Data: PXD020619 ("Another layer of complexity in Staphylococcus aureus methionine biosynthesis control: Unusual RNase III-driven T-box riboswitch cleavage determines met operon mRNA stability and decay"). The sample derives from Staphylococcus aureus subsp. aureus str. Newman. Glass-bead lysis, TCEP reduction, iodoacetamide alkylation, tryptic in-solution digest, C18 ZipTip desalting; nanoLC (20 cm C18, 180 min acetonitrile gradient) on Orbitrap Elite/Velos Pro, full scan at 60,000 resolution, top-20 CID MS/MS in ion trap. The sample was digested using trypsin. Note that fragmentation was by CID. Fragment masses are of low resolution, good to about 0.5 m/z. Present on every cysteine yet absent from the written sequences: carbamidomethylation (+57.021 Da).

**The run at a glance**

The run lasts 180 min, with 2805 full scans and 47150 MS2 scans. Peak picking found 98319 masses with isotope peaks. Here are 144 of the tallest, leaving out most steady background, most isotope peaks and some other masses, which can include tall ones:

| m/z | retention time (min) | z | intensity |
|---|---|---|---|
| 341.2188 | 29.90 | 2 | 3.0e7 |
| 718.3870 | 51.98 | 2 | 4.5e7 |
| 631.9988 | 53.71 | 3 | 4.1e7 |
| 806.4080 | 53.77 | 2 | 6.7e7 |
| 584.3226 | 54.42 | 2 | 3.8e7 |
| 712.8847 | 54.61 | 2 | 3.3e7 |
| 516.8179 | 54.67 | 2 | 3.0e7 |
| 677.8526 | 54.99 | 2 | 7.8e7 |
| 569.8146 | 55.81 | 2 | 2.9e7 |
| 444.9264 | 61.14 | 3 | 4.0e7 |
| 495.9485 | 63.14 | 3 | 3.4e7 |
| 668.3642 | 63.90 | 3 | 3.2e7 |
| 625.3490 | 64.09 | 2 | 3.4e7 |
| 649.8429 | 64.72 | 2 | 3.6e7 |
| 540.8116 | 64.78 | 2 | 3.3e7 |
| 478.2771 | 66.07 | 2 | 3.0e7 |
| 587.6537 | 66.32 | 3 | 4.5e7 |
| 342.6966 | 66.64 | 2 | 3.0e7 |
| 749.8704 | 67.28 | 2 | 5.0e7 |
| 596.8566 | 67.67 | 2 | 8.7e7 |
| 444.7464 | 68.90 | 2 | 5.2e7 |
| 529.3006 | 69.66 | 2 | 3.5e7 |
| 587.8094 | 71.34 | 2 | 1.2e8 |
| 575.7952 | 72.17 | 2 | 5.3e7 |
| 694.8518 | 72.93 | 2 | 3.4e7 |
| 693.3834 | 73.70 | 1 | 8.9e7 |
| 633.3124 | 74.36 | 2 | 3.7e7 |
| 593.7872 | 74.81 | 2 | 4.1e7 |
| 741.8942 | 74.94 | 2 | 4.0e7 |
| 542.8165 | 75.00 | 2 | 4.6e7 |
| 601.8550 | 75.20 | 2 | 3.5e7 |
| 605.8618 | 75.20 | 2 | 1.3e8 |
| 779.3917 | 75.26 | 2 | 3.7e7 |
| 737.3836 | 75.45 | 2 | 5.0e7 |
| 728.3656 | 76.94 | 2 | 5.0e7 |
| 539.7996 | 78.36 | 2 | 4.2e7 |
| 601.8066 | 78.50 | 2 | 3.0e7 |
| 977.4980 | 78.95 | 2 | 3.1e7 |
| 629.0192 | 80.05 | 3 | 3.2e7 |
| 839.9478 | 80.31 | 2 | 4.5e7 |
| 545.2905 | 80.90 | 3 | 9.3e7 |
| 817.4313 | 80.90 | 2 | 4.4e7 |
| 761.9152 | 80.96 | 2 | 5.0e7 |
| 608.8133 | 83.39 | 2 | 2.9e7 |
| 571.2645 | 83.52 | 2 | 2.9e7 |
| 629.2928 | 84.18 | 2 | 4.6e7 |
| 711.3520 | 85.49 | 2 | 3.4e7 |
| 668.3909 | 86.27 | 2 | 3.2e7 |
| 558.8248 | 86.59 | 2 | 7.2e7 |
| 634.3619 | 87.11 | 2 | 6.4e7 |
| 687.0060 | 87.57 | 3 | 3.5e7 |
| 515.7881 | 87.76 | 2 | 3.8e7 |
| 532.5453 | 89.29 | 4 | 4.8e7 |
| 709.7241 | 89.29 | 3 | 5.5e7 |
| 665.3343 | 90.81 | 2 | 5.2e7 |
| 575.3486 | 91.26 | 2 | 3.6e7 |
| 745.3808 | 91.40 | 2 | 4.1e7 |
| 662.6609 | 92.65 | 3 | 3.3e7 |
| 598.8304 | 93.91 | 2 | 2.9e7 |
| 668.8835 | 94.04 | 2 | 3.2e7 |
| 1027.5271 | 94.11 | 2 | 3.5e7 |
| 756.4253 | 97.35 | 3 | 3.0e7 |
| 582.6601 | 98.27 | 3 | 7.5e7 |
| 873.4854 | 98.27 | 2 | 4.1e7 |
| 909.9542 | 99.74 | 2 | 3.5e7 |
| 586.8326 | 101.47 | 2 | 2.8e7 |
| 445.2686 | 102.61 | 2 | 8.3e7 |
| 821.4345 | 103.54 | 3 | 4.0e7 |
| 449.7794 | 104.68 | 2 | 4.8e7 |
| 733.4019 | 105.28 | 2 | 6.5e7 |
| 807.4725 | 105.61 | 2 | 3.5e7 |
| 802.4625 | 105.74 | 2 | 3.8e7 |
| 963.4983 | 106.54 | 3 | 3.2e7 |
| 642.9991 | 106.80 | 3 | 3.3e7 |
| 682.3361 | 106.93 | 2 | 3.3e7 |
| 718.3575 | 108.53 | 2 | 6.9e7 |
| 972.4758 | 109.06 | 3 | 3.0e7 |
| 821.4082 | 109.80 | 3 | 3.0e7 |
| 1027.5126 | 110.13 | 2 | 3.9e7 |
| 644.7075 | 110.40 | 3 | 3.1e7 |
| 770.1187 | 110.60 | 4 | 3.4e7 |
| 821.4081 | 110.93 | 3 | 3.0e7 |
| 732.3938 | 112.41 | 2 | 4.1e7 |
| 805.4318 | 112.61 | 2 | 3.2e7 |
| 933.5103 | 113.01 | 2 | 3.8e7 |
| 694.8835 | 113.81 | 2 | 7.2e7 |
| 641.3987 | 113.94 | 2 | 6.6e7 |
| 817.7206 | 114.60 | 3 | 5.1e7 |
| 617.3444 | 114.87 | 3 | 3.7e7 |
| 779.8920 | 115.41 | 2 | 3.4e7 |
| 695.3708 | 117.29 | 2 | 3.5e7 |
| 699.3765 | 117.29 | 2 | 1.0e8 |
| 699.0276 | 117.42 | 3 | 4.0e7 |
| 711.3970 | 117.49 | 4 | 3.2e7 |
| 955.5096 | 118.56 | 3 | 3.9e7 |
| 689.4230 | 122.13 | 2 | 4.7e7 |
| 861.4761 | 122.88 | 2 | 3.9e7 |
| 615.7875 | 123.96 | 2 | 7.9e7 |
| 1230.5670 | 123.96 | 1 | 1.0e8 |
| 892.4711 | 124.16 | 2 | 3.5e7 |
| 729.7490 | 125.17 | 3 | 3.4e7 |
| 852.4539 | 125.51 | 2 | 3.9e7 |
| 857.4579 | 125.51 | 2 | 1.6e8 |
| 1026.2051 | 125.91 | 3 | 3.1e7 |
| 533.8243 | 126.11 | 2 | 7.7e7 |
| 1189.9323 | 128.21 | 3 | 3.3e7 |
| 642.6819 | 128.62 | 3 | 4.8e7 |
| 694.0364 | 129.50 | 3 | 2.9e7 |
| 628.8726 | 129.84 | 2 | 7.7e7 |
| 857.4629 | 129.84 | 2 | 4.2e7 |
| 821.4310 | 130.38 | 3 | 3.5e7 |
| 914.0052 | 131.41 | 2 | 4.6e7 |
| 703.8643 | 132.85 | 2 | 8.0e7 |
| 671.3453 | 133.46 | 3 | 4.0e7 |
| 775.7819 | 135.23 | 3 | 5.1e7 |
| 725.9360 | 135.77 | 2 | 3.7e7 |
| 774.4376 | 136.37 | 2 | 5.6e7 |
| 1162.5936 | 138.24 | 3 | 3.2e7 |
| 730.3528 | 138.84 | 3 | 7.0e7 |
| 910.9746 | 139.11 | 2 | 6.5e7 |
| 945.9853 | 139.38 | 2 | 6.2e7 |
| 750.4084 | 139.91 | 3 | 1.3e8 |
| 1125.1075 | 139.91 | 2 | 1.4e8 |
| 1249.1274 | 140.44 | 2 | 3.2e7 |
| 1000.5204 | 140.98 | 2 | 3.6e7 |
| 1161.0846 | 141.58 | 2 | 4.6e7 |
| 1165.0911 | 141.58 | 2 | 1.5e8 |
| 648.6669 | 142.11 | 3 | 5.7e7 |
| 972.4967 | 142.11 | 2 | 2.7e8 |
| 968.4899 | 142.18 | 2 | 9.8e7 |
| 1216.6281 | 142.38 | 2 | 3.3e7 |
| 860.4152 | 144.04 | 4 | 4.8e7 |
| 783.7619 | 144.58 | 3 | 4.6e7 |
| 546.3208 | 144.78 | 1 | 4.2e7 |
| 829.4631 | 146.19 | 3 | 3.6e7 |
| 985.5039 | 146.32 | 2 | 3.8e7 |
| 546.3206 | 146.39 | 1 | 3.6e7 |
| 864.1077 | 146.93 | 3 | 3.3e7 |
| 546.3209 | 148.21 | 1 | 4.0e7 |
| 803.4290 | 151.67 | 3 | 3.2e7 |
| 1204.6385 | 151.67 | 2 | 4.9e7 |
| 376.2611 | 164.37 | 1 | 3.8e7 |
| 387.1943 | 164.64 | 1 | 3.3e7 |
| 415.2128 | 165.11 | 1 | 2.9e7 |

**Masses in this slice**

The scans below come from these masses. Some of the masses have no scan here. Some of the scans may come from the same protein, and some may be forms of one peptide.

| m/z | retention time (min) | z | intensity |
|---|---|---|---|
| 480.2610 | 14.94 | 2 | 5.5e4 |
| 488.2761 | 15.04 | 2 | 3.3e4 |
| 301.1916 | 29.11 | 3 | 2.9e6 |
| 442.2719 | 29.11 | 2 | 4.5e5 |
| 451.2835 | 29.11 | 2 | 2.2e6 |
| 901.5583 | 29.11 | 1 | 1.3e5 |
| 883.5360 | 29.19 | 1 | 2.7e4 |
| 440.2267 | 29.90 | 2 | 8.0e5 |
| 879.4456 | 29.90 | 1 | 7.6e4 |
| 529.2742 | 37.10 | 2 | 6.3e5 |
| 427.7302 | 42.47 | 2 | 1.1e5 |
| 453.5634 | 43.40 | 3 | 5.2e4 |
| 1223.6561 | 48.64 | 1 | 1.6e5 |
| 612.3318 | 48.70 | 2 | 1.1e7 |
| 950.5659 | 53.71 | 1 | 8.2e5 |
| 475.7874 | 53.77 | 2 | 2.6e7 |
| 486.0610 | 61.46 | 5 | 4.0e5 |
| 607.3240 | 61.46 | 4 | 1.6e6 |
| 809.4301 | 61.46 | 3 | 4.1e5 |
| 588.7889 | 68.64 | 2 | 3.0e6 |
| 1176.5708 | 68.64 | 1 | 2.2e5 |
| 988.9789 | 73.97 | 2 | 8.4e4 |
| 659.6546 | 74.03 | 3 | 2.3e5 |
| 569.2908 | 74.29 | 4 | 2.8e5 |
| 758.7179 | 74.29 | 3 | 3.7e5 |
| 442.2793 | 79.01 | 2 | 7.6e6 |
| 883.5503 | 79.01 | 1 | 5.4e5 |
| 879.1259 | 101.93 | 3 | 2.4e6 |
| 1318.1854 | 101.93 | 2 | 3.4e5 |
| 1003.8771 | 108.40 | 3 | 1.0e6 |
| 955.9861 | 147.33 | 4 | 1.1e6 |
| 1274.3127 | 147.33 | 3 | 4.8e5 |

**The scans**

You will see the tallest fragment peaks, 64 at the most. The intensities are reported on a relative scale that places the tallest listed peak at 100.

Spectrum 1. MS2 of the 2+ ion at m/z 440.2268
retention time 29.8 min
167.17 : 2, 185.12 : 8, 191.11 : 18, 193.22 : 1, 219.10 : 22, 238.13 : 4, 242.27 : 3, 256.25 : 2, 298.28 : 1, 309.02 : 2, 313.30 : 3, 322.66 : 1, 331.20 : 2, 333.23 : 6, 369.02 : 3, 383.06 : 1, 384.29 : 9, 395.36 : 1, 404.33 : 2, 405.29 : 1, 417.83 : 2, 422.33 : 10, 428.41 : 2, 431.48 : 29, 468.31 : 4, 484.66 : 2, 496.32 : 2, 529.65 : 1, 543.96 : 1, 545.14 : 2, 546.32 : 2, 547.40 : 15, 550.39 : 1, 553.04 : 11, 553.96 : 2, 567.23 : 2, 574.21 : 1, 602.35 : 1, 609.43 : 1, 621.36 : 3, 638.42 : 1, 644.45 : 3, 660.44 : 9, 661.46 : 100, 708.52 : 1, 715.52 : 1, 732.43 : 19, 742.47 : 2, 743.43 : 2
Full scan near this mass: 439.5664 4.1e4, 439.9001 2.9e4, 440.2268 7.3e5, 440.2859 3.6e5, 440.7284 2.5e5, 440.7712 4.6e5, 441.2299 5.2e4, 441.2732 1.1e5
Plausible peptides: {"FANYAASK[Label:13C(6)15N(2)]": "very strong"}
Annotated peaks: 661.46 is y6+ | 431.48 is prec-H2O++ | 219.10 is b2+ | 732.43 is y7+ | 191.11 is a2+ | 547.40 is y5+ | 384.29 is y4+ | 333.23 is b3+ | 468.31 is a4+ | 313.30 is y3+ | 644.45 is y6-NH3+ | 242.27 is y2+ | 621.36 is b6-NH3+ | 496.32 is b4+ | 567.23 is b5+

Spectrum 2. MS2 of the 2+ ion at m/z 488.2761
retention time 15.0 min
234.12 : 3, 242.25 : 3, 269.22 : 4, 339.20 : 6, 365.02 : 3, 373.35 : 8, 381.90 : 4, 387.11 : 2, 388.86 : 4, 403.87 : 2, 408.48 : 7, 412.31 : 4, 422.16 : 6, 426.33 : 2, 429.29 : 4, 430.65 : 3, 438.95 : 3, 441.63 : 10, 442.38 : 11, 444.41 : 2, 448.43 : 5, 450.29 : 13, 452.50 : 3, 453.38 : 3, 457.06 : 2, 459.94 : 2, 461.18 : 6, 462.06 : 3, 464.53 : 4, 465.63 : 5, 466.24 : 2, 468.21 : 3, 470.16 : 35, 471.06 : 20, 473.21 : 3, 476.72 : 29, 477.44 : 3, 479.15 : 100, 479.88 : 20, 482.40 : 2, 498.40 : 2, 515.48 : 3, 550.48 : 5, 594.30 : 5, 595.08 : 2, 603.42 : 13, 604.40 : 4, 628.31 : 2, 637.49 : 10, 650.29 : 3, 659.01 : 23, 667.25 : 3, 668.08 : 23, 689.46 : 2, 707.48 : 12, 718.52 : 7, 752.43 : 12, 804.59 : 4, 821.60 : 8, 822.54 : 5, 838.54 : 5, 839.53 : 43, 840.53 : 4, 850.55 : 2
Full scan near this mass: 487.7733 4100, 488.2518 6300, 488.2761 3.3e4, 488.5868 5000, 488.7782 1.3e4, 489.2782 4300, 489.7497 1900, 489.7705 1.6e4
Plausible peptides: {"K[Label:13C(6)15N(2)]SDSPALNK[Label:13C(6)15N(2)]": "very strong"}
Annotated peaks: 479.15 is prec-H2O++ | 839.53 is y8+ | 752.43 is y7+ | 707.48 is b7+ | 637.49 is y6+ | 339.20 is b3+ | 550.48 is y5+ | 594.30 is b6+ | 840.53 is y8+ isotope | 269.22 is y2+ | 689.46 is b7-H2O+ | 426.33 is b4+

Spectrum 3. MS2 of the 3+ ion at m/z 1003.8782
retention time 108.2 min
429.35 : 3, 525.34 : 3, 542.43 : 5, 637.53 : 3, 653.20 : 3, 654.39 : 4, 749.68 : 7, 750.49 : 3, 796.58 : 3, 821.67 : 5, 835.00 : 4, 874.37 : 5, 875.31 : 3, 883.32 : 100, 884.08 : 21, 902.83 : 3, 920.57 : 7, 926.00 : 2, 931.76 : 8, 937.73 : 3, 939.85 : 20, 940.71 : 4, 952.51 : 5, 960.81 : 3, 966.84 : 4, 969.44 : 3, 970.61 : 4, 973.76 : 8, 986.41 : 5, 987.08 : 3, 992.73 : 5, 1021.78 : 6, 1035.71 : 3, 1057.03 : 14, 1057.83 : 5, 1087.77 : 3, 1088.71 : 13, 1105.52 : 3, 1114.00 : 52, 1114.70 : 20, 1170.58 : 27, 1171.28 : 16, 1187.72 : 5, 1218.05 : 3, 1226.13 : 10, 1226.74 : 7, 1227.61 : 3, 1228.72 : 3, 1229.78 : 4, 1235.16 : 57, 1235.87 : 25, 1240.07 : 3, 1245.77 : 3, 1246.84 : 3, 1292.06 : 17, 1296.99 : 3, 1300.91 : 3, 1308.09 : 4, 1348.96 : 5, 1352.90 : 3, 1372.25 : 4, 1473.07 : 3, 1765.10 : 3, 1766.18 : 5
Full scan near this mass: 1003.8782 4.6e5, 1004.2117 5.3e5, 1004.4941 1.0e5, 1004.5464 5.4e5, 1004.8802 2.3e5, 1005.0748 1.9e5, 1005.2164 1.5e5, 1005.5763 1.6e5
Plausible peptides: {"LSNNIEINAYIPGIGHNLQEHSVVLVR[Label:13C(6)15N(4)]": "strong"}
Annotated peaks: 883.32 is y16++ | 1235.16 is y22++ | 1114.00 is y20++ | 1170.58 is y21++ | 1114.70 is b10-H2O+ | 939.85 is y17++ | 1057.03 is y19++ | 1226.13 is y22-NH3++ or y22-H2O++ | 749.68 is y13++ | 542.43 is b5+ | 952.51 is b9-NH3+ | 654.39 is b6-NH3+ | 1245.77 is b11+ | 1246.84 is b11+ isotope | 525.34 is b5-NH3+ | 429.35 is b4+ | 969.44 is b9+ | 1765.10 is y16+

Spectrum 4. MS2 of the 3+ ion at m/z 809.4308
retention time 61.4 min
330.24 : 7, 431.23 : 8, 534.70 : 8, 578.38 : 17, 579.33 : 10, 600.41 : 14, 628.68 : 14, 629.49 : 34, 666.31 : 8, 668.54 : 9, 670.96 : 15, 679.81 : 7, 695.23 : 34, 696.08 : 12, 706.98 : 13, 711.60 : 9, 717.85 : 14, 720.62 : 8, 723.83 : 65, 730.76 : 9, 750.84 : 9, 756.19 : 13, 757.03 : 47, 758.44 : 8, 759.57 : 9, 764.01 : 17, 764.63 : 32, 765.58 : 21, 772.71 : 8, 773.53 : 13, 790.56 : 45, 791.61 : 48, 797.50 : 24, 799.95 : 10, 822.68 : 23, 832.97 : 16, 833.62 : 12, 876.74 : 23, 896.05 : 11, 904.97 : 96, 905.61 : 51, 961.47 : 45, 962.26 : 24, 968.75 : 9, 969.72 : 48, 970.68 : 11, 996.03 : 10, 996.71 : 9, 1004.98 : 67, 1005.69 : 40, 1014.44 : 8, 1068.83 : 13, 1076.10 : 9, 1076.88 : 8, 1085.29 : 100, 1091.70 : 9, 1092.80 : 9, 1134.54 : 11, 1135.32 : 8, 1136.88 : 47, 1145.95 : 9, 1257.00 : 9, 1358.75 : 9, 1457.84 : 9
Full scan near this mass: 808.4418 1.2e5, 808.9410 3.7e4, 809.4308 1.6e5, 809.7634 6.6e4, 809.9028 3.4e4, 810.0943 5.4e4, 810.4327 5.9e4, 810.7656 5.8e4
Plausible peptides: {"GTVCSLGSHDGVGMVFGK[Label:13C(6)15N(2)]PIAGK[Label:13C(6)15N(2)]K[Label:13C(6)15N(2)]": "very strong"}
Annotated peaks: 1085.29 is y21++ | 904.97 is y18++ | 1004.98 is y20++ or b20++ | 723.83 is y21+++ | 969.72 is y9+ | 757.03 is y22+++ | 1136.88 is b23++ | 961.47 is y19++ | 790.56 is y23+++ | 629.49 is y6+ | 764.63 is y15++ | 822.68 is y8+ | 876.74 is y17++ | 832.97 is y16++ | 706.98 is y14++ | 1068.83 is y10+ or b22++ | 970.68 is y9+ isotope | 1134.54 is y22++ | 1257.00 is y12+ | 1457.84 is b15+ | 1358.75 is b14+ | 1014.44 is b10+ | 758.44 is b23+++ | 720.62 is b15-H2O++ | 679.81 is b14++ | 330.24 is y3-H2O+

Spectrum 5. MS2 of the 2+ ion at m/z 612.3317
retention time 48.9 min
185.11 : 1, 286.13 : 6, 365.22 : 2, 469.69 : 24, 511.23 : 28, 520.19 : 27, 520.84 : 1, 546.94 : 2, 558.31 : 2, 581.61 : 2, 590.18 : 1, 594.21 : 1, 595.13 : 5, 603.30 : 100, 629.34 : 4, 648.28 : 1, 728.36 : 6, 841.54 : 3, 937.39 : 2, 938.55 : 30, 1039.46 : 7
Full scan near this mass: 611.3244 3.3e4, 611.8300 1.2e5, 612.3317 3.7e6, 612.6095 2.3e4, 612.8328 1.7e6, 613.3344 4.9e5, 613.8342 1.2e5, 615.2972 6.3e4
Plausible peptides: {"IATPIVACNEK[Label:13C(6)15N(2)]": "very strong"}
Annotated peaks: 603.30 is prec-H2O++ | 938.55 is y8+ | 511.23 is y9-H2O++ | 520.19 is y9++ | 469.69 is y8++ | 1039.46 is y9+ | 728.36 is y6+ | 286.13 is b3+ | 629.34 is y5+ | 841.54 is y7+ | 558.31 is y4+ | 365.22 is b4-H2O+ | 185.11 is b2+

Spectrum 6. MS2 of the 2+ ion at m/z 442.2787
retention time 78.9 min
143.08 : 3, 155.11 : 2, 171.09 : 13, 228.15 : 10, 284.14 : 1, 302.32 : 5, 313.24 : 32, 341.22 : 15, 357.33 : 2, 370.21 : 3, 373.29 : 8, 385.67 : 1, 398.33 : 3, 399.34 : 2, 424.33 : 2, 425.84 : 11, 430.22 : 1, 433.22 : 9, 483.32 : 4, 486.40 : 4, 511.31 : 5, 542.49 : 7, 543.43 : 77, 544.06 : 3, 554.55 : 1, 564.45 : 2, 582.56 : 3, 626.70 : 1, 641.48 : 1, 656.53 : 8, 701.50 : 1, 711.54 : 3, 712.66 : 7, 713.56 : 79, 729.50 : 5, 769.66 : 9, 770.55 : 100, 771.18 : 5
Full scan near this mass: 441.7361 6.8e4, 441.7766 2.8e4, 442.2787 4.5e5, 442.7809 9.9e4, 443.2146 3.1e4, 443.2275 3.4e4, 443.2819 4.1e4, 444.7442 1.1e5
Plausible peptides: {"IGGIGLAFK[Label:13C(6)15N(2)]": "very strong"}
Annotated peaks: 770.55 is y8+ | 713.56 is y7+ | 543.43 is y5+ | 341.22 is b4+ | 171.09 is b2+ | 228.15 is b3+ | 433.22 is prec-H2O++ | 373.29 is y3+ | 656.53 is y6+ | 302.32 is y2+ | 729.50 is b8+ | 511.31 is b6+ | 486.40 is y4+ | 483.32 is a6+ | 711.54 is b8-H2O+ | 398.33 is b5+ | 582.56 is b7+ | 564.45 is b7-H2O+

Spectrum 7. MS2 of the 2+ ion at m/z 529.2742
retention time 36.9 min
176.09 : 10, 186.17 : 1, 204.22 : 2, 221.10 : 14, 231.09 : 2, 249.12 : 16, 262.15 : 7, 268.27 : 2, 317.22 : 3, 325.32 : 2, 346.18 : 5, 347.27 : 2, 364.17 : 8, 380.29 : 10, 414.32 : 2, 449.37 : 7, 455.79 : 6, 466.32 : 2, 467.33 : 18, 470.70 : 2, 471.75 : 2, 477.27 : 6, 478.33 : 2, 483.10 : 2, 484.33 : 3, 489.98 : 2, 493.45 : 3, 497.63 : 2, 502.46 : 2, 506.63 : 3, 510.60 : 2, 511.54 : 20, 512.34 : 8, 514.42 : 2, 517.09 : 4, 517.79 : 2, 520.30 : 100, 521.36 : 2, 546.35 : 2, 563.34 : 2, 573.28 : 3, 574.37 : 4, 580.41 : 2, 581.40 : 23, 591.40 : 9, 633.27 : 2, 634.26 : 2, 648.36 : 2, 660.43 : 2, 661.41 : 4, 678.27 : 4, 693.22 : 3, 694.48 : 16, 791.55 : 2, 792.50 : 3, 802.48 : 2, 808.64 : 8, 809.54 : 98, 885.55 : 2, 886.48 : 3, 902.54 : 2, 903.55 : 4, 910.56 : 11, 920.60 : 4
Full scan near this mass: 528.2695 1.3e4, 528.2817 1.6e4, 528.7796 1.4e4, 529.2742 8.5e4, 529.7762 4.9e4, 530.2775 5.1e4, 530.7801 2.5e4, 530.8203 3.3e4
Plausible peptides: {"FTDLNSPQK[Label:13C(6)15N(2)]": "very strong"}
Annotated peaks: 520.30 is prec-H2O++ | 809.54 is y7+ | 581.40 is y5+ | 467.33 is y4+ | 249.12 is b2+ | 694.48 is y6+ | 221.10 is a2+ | 910.56 is y8+ | 380.29 is y3+ | 591.40 is b5+ | 364.17 is b3+ | 477.27 is b4+ | 455.79 is y8++ | 346.18 is b3-H2O+ | 661.41 is b6-NH3+ | 678.27 is b6+ | 903.55 is b8+ | 574.37 is b5-NH3+ | 573.28 is b5-H2O+ | 886.48 is b8-NH3+ | 792.50 is y7-NH3+ | 660.43 is b6-H2O+ | 231.09 is b2-H2O+ | 478.33 is b4+ isotope

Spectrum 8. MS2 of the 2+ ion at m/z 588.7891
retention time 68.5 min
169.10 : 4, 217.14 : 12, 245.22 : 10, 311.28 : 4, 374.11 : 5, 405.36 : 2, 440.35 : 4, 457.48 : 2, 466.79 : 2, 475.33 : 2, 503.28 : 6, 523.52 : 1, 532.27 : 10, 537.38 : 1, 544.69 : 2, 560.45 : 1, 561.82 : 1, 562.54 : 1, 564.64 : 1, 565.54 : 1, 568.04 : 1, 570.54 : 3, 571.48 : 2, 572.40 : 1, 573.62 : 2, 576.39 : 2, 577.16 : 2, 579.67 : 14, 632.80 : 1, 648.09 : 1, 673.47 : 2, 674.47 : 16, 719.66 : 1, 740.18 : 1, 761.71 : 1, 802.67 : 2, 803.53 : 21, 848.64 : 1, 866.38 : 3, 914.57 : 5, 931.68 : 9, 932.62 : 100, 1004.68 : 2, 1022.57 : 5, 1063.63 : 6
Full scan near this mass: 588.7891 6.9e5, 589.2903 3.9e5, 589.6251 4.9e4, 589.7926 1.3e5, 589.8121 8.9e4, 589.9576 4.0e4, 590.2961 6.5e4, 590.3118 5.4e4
Plausible peptides: {"LMEESFEGVK[Label:13C(6)15N(2)]": "very strong"}
Annotated peaks: 932.62 is y8+ | 803.53 is y7+ | 674.47 is y6+ | 579.67 is prec-H2O++ | 217.14 is a2+ | 245.22 is b2+ | 532.27 is y9++ | 1063.63 is y9+ | 503.28 is b4+ | 1022.57 is b9+ | 914.57 is y8-H2O+ | 374.11 is b3+ | 440.35 is y4+ | 311.28 is y3+ | 866.38 is b7+ | 466.79 is y8++ | 475.33 is a4+

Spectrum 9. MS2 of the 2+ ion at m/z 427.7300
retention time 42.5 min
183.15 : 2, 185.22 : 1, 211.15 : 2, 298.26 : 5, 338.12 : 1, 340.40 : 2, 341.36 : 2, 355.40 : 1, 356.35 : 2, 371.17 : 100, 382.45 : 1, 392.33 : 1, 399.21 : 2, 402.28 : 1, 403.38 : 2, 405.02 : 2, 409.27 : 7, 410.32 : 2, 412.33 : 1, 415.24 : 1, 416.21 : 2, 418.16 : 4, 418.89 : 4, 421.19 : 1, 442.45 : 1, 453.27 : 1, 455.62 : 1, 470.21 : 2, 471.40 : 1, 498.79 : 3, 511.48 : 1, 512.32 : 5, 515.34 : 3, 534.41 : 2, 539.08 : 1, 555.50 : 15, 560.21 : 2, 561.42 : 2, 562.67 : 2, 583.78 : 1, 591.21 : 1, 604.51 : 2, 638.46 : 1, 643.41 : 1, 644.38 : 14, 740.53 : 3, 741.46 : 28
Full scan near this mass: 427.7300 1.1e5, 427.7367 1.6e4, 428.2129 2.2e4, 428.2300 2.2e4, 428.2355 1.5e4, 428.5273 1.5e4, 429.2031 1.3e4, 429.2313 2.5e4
Plausible peptides: {"IPELCSK[Label:13C(6)15N(2)]": "strong"}
Annotated peaks: 371.17 is y6++ | 741.46 is y6+ | 644.38 is y5+ | 418.89 is prec-H2O++ | 515.34 is y4+ | 340.40 is b3+

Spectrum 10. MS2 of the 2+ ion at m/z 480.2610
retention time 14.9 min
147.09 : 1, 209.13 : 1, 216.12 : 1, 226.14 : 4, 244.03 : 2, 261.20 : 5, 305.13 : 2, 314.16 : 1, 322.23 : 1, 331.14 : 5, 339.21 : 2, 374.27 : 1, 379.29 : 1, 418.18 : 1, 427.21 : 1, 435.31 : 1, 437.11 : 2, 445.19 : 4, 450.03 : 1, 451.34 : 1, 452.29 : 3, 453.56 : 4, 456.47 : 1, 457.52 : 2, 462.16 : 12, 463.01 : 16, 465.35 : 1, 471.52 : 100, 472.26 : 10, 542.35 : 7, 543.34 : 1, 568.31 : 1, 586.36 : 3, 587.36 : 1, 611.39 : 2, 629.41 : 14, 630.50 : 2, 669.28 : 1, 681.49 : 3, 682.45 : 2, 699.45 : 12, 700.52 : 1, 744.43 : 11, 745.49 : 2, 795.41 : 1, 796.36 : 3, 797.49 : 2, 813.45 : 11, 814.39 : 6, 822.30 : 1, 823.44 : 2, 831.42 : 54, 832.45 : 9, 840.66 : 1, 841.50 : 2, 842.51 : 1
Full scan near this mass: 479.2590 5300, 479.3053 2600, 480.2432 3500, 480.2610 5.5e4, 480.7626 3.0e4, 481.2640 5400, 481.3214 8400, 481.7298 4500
Plausible peptides: {"KSDSPALNK": "very strong"}
Annotated peaks: 471.52 is prec-H2O++ | 831.42 is y8+ | 629.41 is y6+ | 699.45 is b7+ | 813.45 is b8+ | 744.43 is y7+ | 832.45 is y8+ isotope | 542.35 is y5+ | 331.14 is b3+ | 261.20 is y2+ | 445.19 is y4+ | 586.36 is b6+ | 796.36 is b8-NH3+ | 681.49 is b7-H2O+ | 745.49 is y7+ isotope | 630.50 is y6+ isotope | 797.49 is b8-NH3+ isotope | 700.52 is b7+ isotope | 543.34 is y5+ isotope | 587.36 is b6+ isotope

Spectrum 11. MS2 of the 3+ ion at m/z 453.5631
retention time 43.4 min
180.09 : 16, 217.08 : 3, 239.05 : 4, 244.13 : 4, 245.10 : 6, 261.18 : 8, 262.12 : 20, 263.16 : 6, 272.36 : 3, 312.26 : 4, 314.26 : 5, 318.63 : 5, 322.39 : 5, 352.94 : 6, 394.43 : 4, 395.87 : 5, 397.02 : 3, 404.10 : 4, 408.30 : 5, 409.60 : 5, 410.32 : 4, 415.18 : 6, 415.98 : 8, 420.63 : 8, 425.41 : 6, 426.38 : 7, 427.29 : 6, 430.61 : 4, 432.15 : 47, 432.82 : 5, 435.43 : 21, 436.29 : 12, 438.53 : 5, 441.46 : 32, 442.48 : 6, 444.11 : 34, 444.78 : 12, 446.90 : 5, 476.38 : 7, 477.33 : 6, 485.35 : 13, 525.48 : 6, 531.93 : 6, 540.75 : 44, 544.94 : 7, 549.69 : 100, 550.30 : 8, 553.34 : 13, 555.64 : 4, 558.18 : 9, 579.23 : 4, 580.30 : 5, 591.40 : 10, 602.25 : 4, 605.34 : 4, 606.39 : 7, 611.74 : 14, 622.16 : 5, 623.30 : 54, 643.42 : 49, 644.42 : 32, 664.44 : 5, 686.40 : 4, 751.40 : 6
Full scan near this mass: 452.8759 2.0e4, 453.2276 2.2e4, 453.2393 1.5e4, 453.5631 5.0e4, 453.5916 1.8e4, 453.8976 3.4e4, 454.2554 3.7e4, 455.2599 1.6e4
Plausible peptides: {"LM[Oxidation]EESFEGVK[Label:13C(6)15N(2)]R[Label:13C(6)15N(4)]": "very strong"}
Annotated peaks: 549.69 is y9++ | 623.30 is y10++ | 441.46 is b7++ | 485.35 is y8++ | 420.63 is y7++ | 415.98 is y10+++ | 261.18 is b2+

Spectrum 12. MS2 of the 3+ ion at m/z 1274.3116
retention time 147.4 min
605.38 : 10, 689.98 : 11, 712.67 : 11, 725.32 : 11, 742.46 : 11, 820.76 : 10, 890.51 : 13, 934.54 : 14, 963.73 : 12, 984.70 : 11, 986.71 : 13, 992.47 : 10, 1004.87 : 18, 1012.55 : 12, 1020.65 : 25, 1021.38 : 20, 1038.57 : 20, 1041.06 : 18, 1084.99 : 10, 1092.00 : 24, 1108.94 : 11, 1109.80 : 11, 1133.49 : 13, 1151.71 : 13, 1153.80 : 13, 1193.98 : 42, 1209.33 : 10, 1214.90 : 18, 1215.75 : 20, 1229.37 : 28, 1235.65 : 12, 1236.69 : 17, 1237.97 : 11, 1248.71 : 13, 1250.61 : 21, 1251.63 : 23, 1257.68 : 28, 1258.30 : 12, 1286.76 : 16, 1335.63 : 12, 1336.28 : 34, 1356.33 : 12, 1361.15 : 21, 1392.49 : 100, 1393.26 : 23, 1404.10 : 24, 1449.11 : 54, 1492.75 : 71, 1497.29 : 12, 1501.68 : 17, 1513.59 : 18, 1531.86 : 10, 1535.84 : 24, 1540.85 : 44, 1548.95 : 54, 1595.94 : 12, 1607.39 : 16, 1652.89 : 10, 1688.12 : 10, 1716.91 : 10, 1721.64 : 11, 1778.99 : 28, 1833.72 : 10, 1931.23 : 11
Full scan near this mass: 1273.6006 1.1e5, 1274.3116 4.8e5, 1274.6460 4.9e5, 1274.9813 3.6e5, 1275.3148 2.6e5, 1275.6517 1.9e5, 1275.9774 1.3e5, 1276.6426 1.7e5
Plausible peptides: {"EK[Label:13C(6)15N(2)]DDNDLSILVGGAGFTGVEFLGELTDR[Label:13C(6)15N(4)]IPELCSK[Label:13C(6)15N(2)]": "very strong"}
Annotated peaks: 1392.49 is y26++ | 1492.75 is b15+ | 1548.95 is y29++ | 1449.11 is y27++ | 1540.85 is b29++ | 1193.98 is y21++ or b33+++ | 1257.68 is y23++ | 1229.37 is y22++ | 1020.65 is y8+ | 1535.84 is y13+ | 1092.00 is y19++ | 1250.61 is b11+ | 1038.57 is b9+ | 1041.06 is y18++ | 1236.69 is y10+ | 1248.71 is y23-H2O++ | 1151.71 is b10+ | 1335.63 is y25++ | 1012.55 is y17++ | 725.32 is b6+ | 1531.86 is b29-H2O++

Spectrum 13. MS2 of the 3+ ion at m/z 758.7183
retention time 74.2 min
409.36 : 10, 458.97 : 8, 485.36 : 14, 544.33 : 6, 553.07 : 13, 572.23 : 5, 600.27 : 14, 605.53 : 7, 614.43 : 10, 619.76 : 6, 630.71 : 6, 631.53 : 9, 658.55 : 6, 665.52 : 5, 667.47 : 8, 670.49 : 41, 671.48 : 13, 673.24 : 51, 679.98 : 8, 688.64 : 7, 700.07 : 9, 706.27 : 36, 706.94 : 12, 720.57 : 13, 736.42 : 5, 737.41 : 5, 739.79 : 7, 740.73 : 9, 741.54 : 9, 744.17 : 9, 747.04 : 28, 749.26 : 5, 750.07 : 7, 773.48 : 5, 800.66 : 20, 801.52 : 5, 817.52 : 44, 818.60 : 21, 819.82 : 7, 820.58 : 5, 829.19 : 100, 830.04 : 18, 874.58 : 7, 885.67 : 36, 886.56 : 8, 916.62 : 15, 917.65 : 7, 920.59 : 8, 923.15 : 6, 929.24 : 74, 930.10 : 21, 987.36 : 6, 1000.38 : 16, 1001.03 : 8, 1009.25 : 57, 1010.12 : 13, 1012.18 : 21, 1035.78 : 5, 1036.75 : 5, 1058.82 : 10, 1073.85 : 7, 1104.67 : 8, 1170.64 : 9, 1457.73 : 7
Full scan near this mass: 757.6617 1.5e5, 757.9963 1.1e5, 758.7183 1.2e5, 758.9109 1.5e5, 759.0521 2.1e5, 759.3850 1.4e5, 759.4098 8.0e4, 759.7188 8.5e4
Relative to scan 4, the neutral mass is about 152.14 Da lighter. The peaks in common include that scan's b14++ and b15+. Shifted by that mass, divided by the ion's charge: scan 4's y8+ to 670.49 (y7+ here), y9+ to 817.52 (y8+ here), y12+ to 1104.67 (y11+ here), y15++ to 688.64 (y14++ here), y17++ to 800.66 (y16++ here).
Plausible peptides: {"GTVCSLGSHDGVGMVFGKPIAGK": "very strong"}
Annotated peaks: 829.19 is y17++ | 929.24 is y19++ | 1009.25 is y20++ | 673.24 is y20+++ | 817.52 is y8+ | 670.49 is y7+ | 706.27 is y21+++ | 885.67 is y18++ | 818.60 is y8+ isotope | 800.66 is y16++ | 916.62 is y9+ | 600.27 is b6-H2O+ | 485.36 is y5+ | 553.07 is y11++ | 720.57 is b15-H2O++ | 671.48 is y7+ isotope | 1058.82 is y21++ | 409.36 is y8++ | 614.43 is b13++ | 1170.64 is b12+ | 1104.67 is y11+ | 679.98 is b14++ | 458.97 is y9++ | 688.64 is y14++ | 917.65 is y9+ isotope | 1457.73 is b15+

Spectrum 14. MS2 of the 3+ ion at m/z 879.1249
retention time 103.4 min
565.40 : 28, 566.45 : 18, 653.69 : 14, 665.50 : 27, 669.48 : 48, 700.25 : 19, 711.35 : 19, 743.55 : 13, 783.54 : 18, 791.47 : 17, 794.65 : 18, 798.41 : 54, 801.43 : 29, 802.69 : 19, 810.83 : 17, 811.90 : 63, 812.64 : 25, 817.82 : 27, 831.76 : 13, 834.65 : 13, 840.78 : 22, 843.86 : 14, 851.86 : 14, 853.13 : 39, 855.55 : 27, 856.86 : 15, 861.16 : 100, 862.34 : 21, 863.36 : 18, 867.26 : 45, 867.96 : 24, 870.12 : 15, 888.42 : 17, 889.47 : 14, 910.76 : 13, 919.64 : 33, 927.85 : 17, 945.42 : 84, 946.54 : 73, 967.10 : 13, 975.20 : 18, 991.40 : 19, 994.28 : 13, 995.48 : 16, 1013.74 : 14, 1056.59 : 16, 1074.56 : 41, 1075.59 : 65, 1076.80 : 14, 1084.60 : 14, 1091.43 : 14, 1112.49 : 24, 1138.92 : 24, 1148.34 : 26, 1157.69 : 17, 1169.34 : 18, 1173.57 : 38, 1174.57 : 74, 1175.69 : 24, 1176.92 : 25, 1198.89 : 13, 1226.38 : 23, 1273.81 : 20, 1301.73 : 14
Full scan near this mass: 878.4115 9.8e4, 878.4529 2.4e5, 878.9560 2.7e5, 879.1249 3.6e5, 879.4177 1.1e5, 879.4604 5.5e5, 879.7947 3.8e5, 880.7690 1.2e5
Plausible peptides: {"GFVVEVDGEK[Label:13C(6)15N(2)]QQLNAGTSVWAAGVR[Label:13C(6)15N(4)]": "very strong"}
Annotated peaks: 945.42 is y18++ | 811.90 is b15++ | 669.48 is y6+ | 855.55 is y8+ | 1148.34 is b22++ | 1176.92 is b23++ | 1112.49 is b21++ | 1226.38 is b24++ | 1013.74 is y10+ | 1084.60 is y11+

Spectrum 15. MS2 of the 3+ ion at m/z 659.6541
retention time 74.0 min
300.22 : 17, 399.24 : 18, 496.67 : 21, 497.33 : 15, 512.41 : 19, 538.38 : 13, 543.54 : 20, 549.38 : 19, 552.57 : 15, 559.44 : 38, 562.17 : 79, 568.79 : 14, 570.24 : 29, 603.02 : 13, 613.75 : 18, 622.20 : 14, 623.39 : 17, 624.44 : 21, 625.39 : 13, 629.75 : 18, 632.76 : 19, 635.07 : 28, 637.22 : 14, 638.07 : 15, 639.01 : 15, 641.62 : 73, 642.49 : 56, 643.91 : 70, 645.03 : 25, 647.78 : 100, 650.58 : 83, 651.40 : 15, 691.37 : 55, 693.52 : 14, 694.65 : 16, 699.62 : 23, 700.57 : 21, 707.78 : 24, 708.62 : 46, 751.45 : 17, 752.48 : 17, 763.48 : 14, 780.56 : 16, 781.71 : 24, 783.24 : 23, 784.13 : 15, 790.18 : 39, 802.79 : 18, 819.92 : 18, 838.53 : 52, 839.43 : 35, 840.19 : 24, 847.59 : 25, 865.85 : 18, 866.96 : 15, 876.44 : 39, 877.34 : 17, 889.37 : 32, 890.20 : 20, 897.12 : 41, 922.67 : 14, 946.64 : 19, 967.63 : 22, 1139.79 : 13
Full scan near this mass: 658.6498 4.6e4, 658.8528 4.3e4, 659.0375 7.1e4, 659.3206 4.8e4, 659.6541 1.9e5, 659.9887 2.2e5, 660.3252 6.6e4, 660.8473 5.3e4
Plausible peptides: {"R[Label:13C(6)15N(4)]ILNGESTEEFEYVDR[Label:13C(6)15N(4)]": "very strong"}
Annotated peaks: 562.17 is y4+ | 643.91 is b11++ | 691.37 is y5+ | 838.53 is y6+ | 708.62 is b12++ | 897.12 is b15++ | 790.18 is b13++ | 570.24 is b10++ | 967.63 is y7+ | 399.24 is y3+ | 300.22 is y2+ | 780.56 is b7+ | 693.52 is b6+ | 763.48 is b7-NH3+ | 1139.79 is b10+

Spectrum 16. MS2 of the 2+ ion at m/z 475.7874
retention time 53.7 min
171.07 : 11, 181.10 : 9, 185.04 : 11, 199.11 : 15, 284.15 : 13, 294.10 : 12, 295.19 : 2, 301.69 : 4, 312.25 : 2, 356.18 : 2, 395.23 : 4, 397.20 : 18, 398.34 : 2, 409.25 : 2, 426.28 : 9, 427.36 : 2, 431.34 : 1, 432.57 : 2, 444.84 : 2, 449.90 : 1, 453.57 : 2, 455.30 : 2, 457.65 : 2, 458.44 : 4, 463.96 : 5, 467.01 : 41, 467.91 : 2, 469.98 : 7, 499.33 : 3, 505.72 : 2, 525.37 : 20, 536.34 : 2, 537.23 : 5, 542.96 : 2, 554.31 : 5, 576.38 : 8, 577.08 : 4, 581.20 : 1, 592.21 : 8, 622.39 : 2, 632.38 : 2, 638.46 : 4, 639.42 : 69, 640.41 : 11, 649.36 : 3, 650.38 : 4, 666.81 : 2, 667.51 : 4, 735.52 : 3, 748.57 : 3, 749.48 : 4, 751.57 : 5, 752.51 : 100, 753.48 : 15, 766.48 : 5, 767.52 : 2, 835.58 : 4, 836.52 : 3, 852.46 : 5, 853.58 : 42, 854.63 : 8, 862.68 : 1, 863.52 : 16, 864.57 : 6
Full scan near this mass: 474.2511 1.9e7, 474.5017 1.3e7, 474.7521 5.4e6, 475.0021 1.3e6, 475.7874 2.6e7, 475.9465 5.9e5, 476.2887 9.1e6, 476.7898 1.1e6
Plausible peptides: {"PTINQLVR[Label:13C(6)15N(4)]": "very strong"}
Annotated peaks: 752.51 is y6+ | 639.42 is y5+ | 853.58 is y7+ | 467.01 is prec-H2O++ | 525.37 is y4+ | 397.20 is y3+ | 199.11 is b2+ | 753.48 is y6+ isotope | 284.15 is y2+ or a3+ | 294.10 is b3-H2O+ | 185.04 is y1+ | 171.07 is a2+ | 640.41 is y5+ isotope | 426.28 is b4+ | 181.10 is b2-H2O+ | 854.63 is y7+ isotope | 537.23 is b5-NH3+ | 766.48 is b7+ | 554.31 is b5+ | 835.58 is y7-H2O+ | 667.51 is b6+ | 650.38 is b6-NH3+ | 749.48 is b7-NH3+ | 735.52 is y6-NH3+ | 649.36 is b6-H2O+ | 622.39 is y5-NH3+ | 536.34 is b5-H2O+ | 312.25 is b3+ | 398.34 is y3+ isotope | 767.52 is b7+ isotope

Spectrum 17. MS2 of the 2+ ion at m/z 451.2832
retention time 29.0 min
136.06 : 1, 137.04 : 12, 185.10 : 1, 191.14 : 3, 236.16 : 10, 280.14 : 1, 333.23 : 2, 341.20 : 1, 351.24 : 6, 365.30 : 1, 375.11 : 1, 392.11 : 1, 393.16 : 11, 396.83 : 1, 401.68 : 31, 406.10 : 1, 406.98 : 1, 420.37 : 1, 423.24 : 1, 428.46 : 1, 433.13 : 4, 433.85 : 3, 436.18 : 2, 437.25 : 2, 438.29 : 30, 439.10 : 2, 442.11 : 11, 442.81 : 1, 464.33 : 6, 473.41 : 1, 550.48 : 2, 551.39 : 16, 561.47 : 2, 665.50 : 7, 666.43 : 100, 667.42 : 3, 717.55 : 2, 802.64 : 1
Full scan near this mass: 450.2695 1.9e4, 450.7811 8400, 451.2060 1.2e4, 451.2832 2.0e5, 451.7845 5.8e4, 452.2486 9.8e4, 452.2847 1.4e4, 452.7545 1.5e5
Plausible peptides: {"VK[Label:13C(6)15N(2)]DLPGVR[Label:13C(6)15N(4)]": "very strong"}
Annotated peaks: 666.43 is y6+ | 401.68 is y7++ | 438.29 is y4+ | 551.39 is y5+ | 442.11 is prec-H2O++ | 236.16 is b2+ | 351.24 is b3+ | 464.33 is b4+ | 667.42 is y6+ isotope | 439.10 is y4+ isotope

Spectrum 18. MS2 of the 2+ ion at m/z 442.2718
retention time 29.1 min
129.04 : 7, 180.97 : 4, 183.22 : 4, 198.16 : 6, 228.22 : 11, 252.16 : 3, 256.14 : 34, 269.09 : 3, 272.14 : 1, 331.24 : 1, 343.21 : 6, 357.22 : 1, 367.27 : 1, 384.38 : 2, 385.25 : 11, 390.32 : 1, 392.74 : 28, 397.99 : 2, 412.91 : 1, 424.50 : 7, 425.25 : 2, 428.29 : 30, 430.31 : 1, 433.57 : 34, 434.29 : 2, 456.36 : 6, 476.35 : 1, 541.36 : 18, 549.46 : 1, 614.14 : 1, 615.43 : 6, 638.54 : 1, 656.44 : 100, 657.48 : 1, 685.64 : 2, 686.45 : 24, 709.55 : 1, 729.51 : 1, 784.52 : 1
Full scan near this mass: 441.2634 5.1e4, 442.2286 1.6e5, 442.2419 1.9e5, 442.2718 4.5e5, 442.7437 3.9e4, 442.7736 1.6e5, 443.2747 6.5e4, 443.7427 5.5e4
Plausible peptides: {"VKDLPGVR": "very strong"}
Annotated peaks: 656.44 is y6+ | 256.14 is y2-H2O+ | 433.57 is prec-H2O++ | 428.29 is y4+ | 392.74 is y7++ | 541.36 is y5+ | 228.22 is b2+ | 343.21 is b3+ | 456.36 is b4+ | 657.48 is y6+ isotope | 331.24 is y3+

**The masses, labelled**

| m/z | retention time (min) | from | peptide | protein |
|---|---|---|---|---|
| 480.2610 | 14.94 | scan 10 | KSDSPALNK | rpsL |
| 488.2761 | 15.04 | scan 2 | K[Label:13C(6)15N(2)]SDSPALNK[Label:13C(6)15N(2)] | rpsL |
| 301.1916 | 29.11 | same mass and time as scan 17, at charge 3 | VK[Label:13C(6)15N(2)]DLPGVR[Label:13C(6)15N(4)] | rpsL |
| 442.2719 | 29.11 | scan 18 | VKDLPGVR | rpsL |
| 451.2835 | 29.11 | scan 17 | VK[Label:13C(6)15N(2)]DLPGVR[Label:13C(6)15N(4)] | rpsL |
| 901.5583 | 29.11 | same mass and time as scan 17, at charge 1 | VK[Label:13C(6)15N(2)]DLPGVR[Label:13C(6)15N(4)] | rpsL |
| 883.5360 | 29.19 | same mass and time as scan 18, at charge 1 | VKDLPGVR | rpsL |
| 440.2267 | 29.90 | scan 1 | FANYAASK[Label:13C(6)15N(2)] | SAV0941 |
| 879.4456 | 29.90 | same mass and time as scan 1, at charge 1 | FANYAASK[Label:13C(6)15N(2)] | SAV0941 |
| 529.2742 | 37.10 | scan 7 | FTDLNSPQK[Label:13C(6)15N(2)] | rpsL |
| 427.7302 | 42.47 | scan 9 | IPELCSK[Label:13C(6)15N(2)] | SAV0941 |
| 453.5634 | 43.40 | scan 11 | LM[Oxidation]EESFEGVK[Label:13C(6)15N(2)]R[Label:13C(6)15N(4)] | SAV0941 |
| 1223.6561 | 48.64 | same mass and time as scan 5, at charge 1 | IATPIVACNEK[Label:13C(6)15N(2)] | SAV0941 |
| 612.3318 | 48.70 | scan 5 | IATPIVACNEK[Label:13C(6)15N(2)] | SAV0941 |
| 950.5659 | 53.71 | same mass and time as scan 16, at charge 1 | PTINQLVR[Label:13C(6)15N(4)] | rpsL |
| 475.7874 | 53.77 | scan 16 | PTINQLVR[Label:13C(6)15N(4)] | rpsL |
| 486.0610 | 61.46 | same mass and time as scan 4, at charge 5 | GTVCSLGSHDGVGMVFGK[Label:13C(6)15N(2)]PIAGK[Label:13C(6)15N(2)]K[Label:13C(6)15N(2)] | SAV0941 |
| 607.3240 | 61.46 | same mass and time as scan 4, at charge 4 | GTVCSLGSHDGVGMVFGK[Label:13C(6)15N(2)]PIAGK[Label:13C(6)15N(2)]K[Label:13C(6)15N(2)] | SAV0941 |
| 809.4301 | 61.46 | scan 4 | GTVCSLGSHDGVGMVFGK[Label:13C(6)15N(2)]PIAGK[Label:13C(6)15N(2)]K[Label:13C(6)15N(2)] | SAV0941 |
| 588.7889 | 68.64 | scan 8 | LMEESFEGVK[Label:13C(6)15N(2)] | SAV0941 |
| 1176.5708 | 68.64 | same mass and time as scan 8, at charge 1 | LMEESFEGVK[Label:13C(6)15N(2)] | SAV0941 |
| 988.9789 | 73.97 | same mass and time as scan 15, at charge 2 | R[Label:13C(6)15N(4)]ILNGESTEEFEYVDR[Label:13C(6)15N(4)] | SAV0941 |
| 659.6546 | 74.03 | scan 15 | R[Label:13C(6)15N(4)]ILNGESTEEFEYVDR[Label:13C(6)15N(4)] | SAV0941 |
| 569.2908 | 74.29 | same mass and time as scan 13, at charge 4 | GTVCSLGSHDGVGMVFGKPIAGK | SAV0941 |
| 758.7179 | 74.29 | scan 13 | GTVCSLGSHDGVGMVFGKPIAGK | SAV0941 |
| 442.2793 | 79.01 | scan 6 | IGGIGLAFK[Label:13C(6)15N(2)] | SAV0941 |
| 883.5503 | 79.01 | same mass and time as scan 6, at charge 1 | IGGIGLAFK[Label:13C(6)15N(2)] | SAV0941 |
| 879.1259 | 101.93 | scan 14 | GFVVEVDGEK[Label:13C(6)15N(2)]QQLNAGTSVWAAGVR[Label:13C(6)15N(4)] | SAV0941 |
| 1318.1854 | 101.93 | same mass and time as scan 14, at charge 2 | GFVVEVDGEK[Label:13C(6)15N(2)]QQLNAGTSVWAAGVR[Label:13C(6)15N(4)] | SAV0941 |
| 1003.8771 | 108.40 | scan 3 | LSNNIEINAYIPGIGHNLQEHSVVLVR[Label:13C(6)15N(4)] | rpsL |
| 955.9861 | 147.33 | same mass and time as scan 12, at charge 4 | EK[Label:13C(6)15N(2)]DDNDLSILVGGAGFTGVEFLGELTDR[Label:13C(6)15N(4)]IPELCSK[Label:13C(6)15N(2)] | SAV0941 |
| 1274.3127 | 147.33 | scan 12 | EK[Label:13C(6)15N(2)]DDNDLSILVGGAGFTGVEFLGELTDR[Label:13C(6)15N(4)]IPELCSK[Label:13C(6)15N(2)] | SAV0941 |

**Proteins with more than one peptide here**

- Scans 1, 4, 5, 6, 8, 9, 11, 12, 13, 14 and 15: 11 peptides of Type II NADH:quinone oxidoreductase (SAV0941, Q99VE0). These scans cover residues 145-187, 231-266, 270-280, 335-374 and 390-398 of its 402 residues.
- Scans 2, 3, 7, 10, 16, 17 and 18: 5 peptides of Small ribosomal subunit protein uS12 (rpsL, A6QEJ7). These scans cover residues 2-9, 18-26, 35-43, 70-96 and 100-107 of its 137 residues.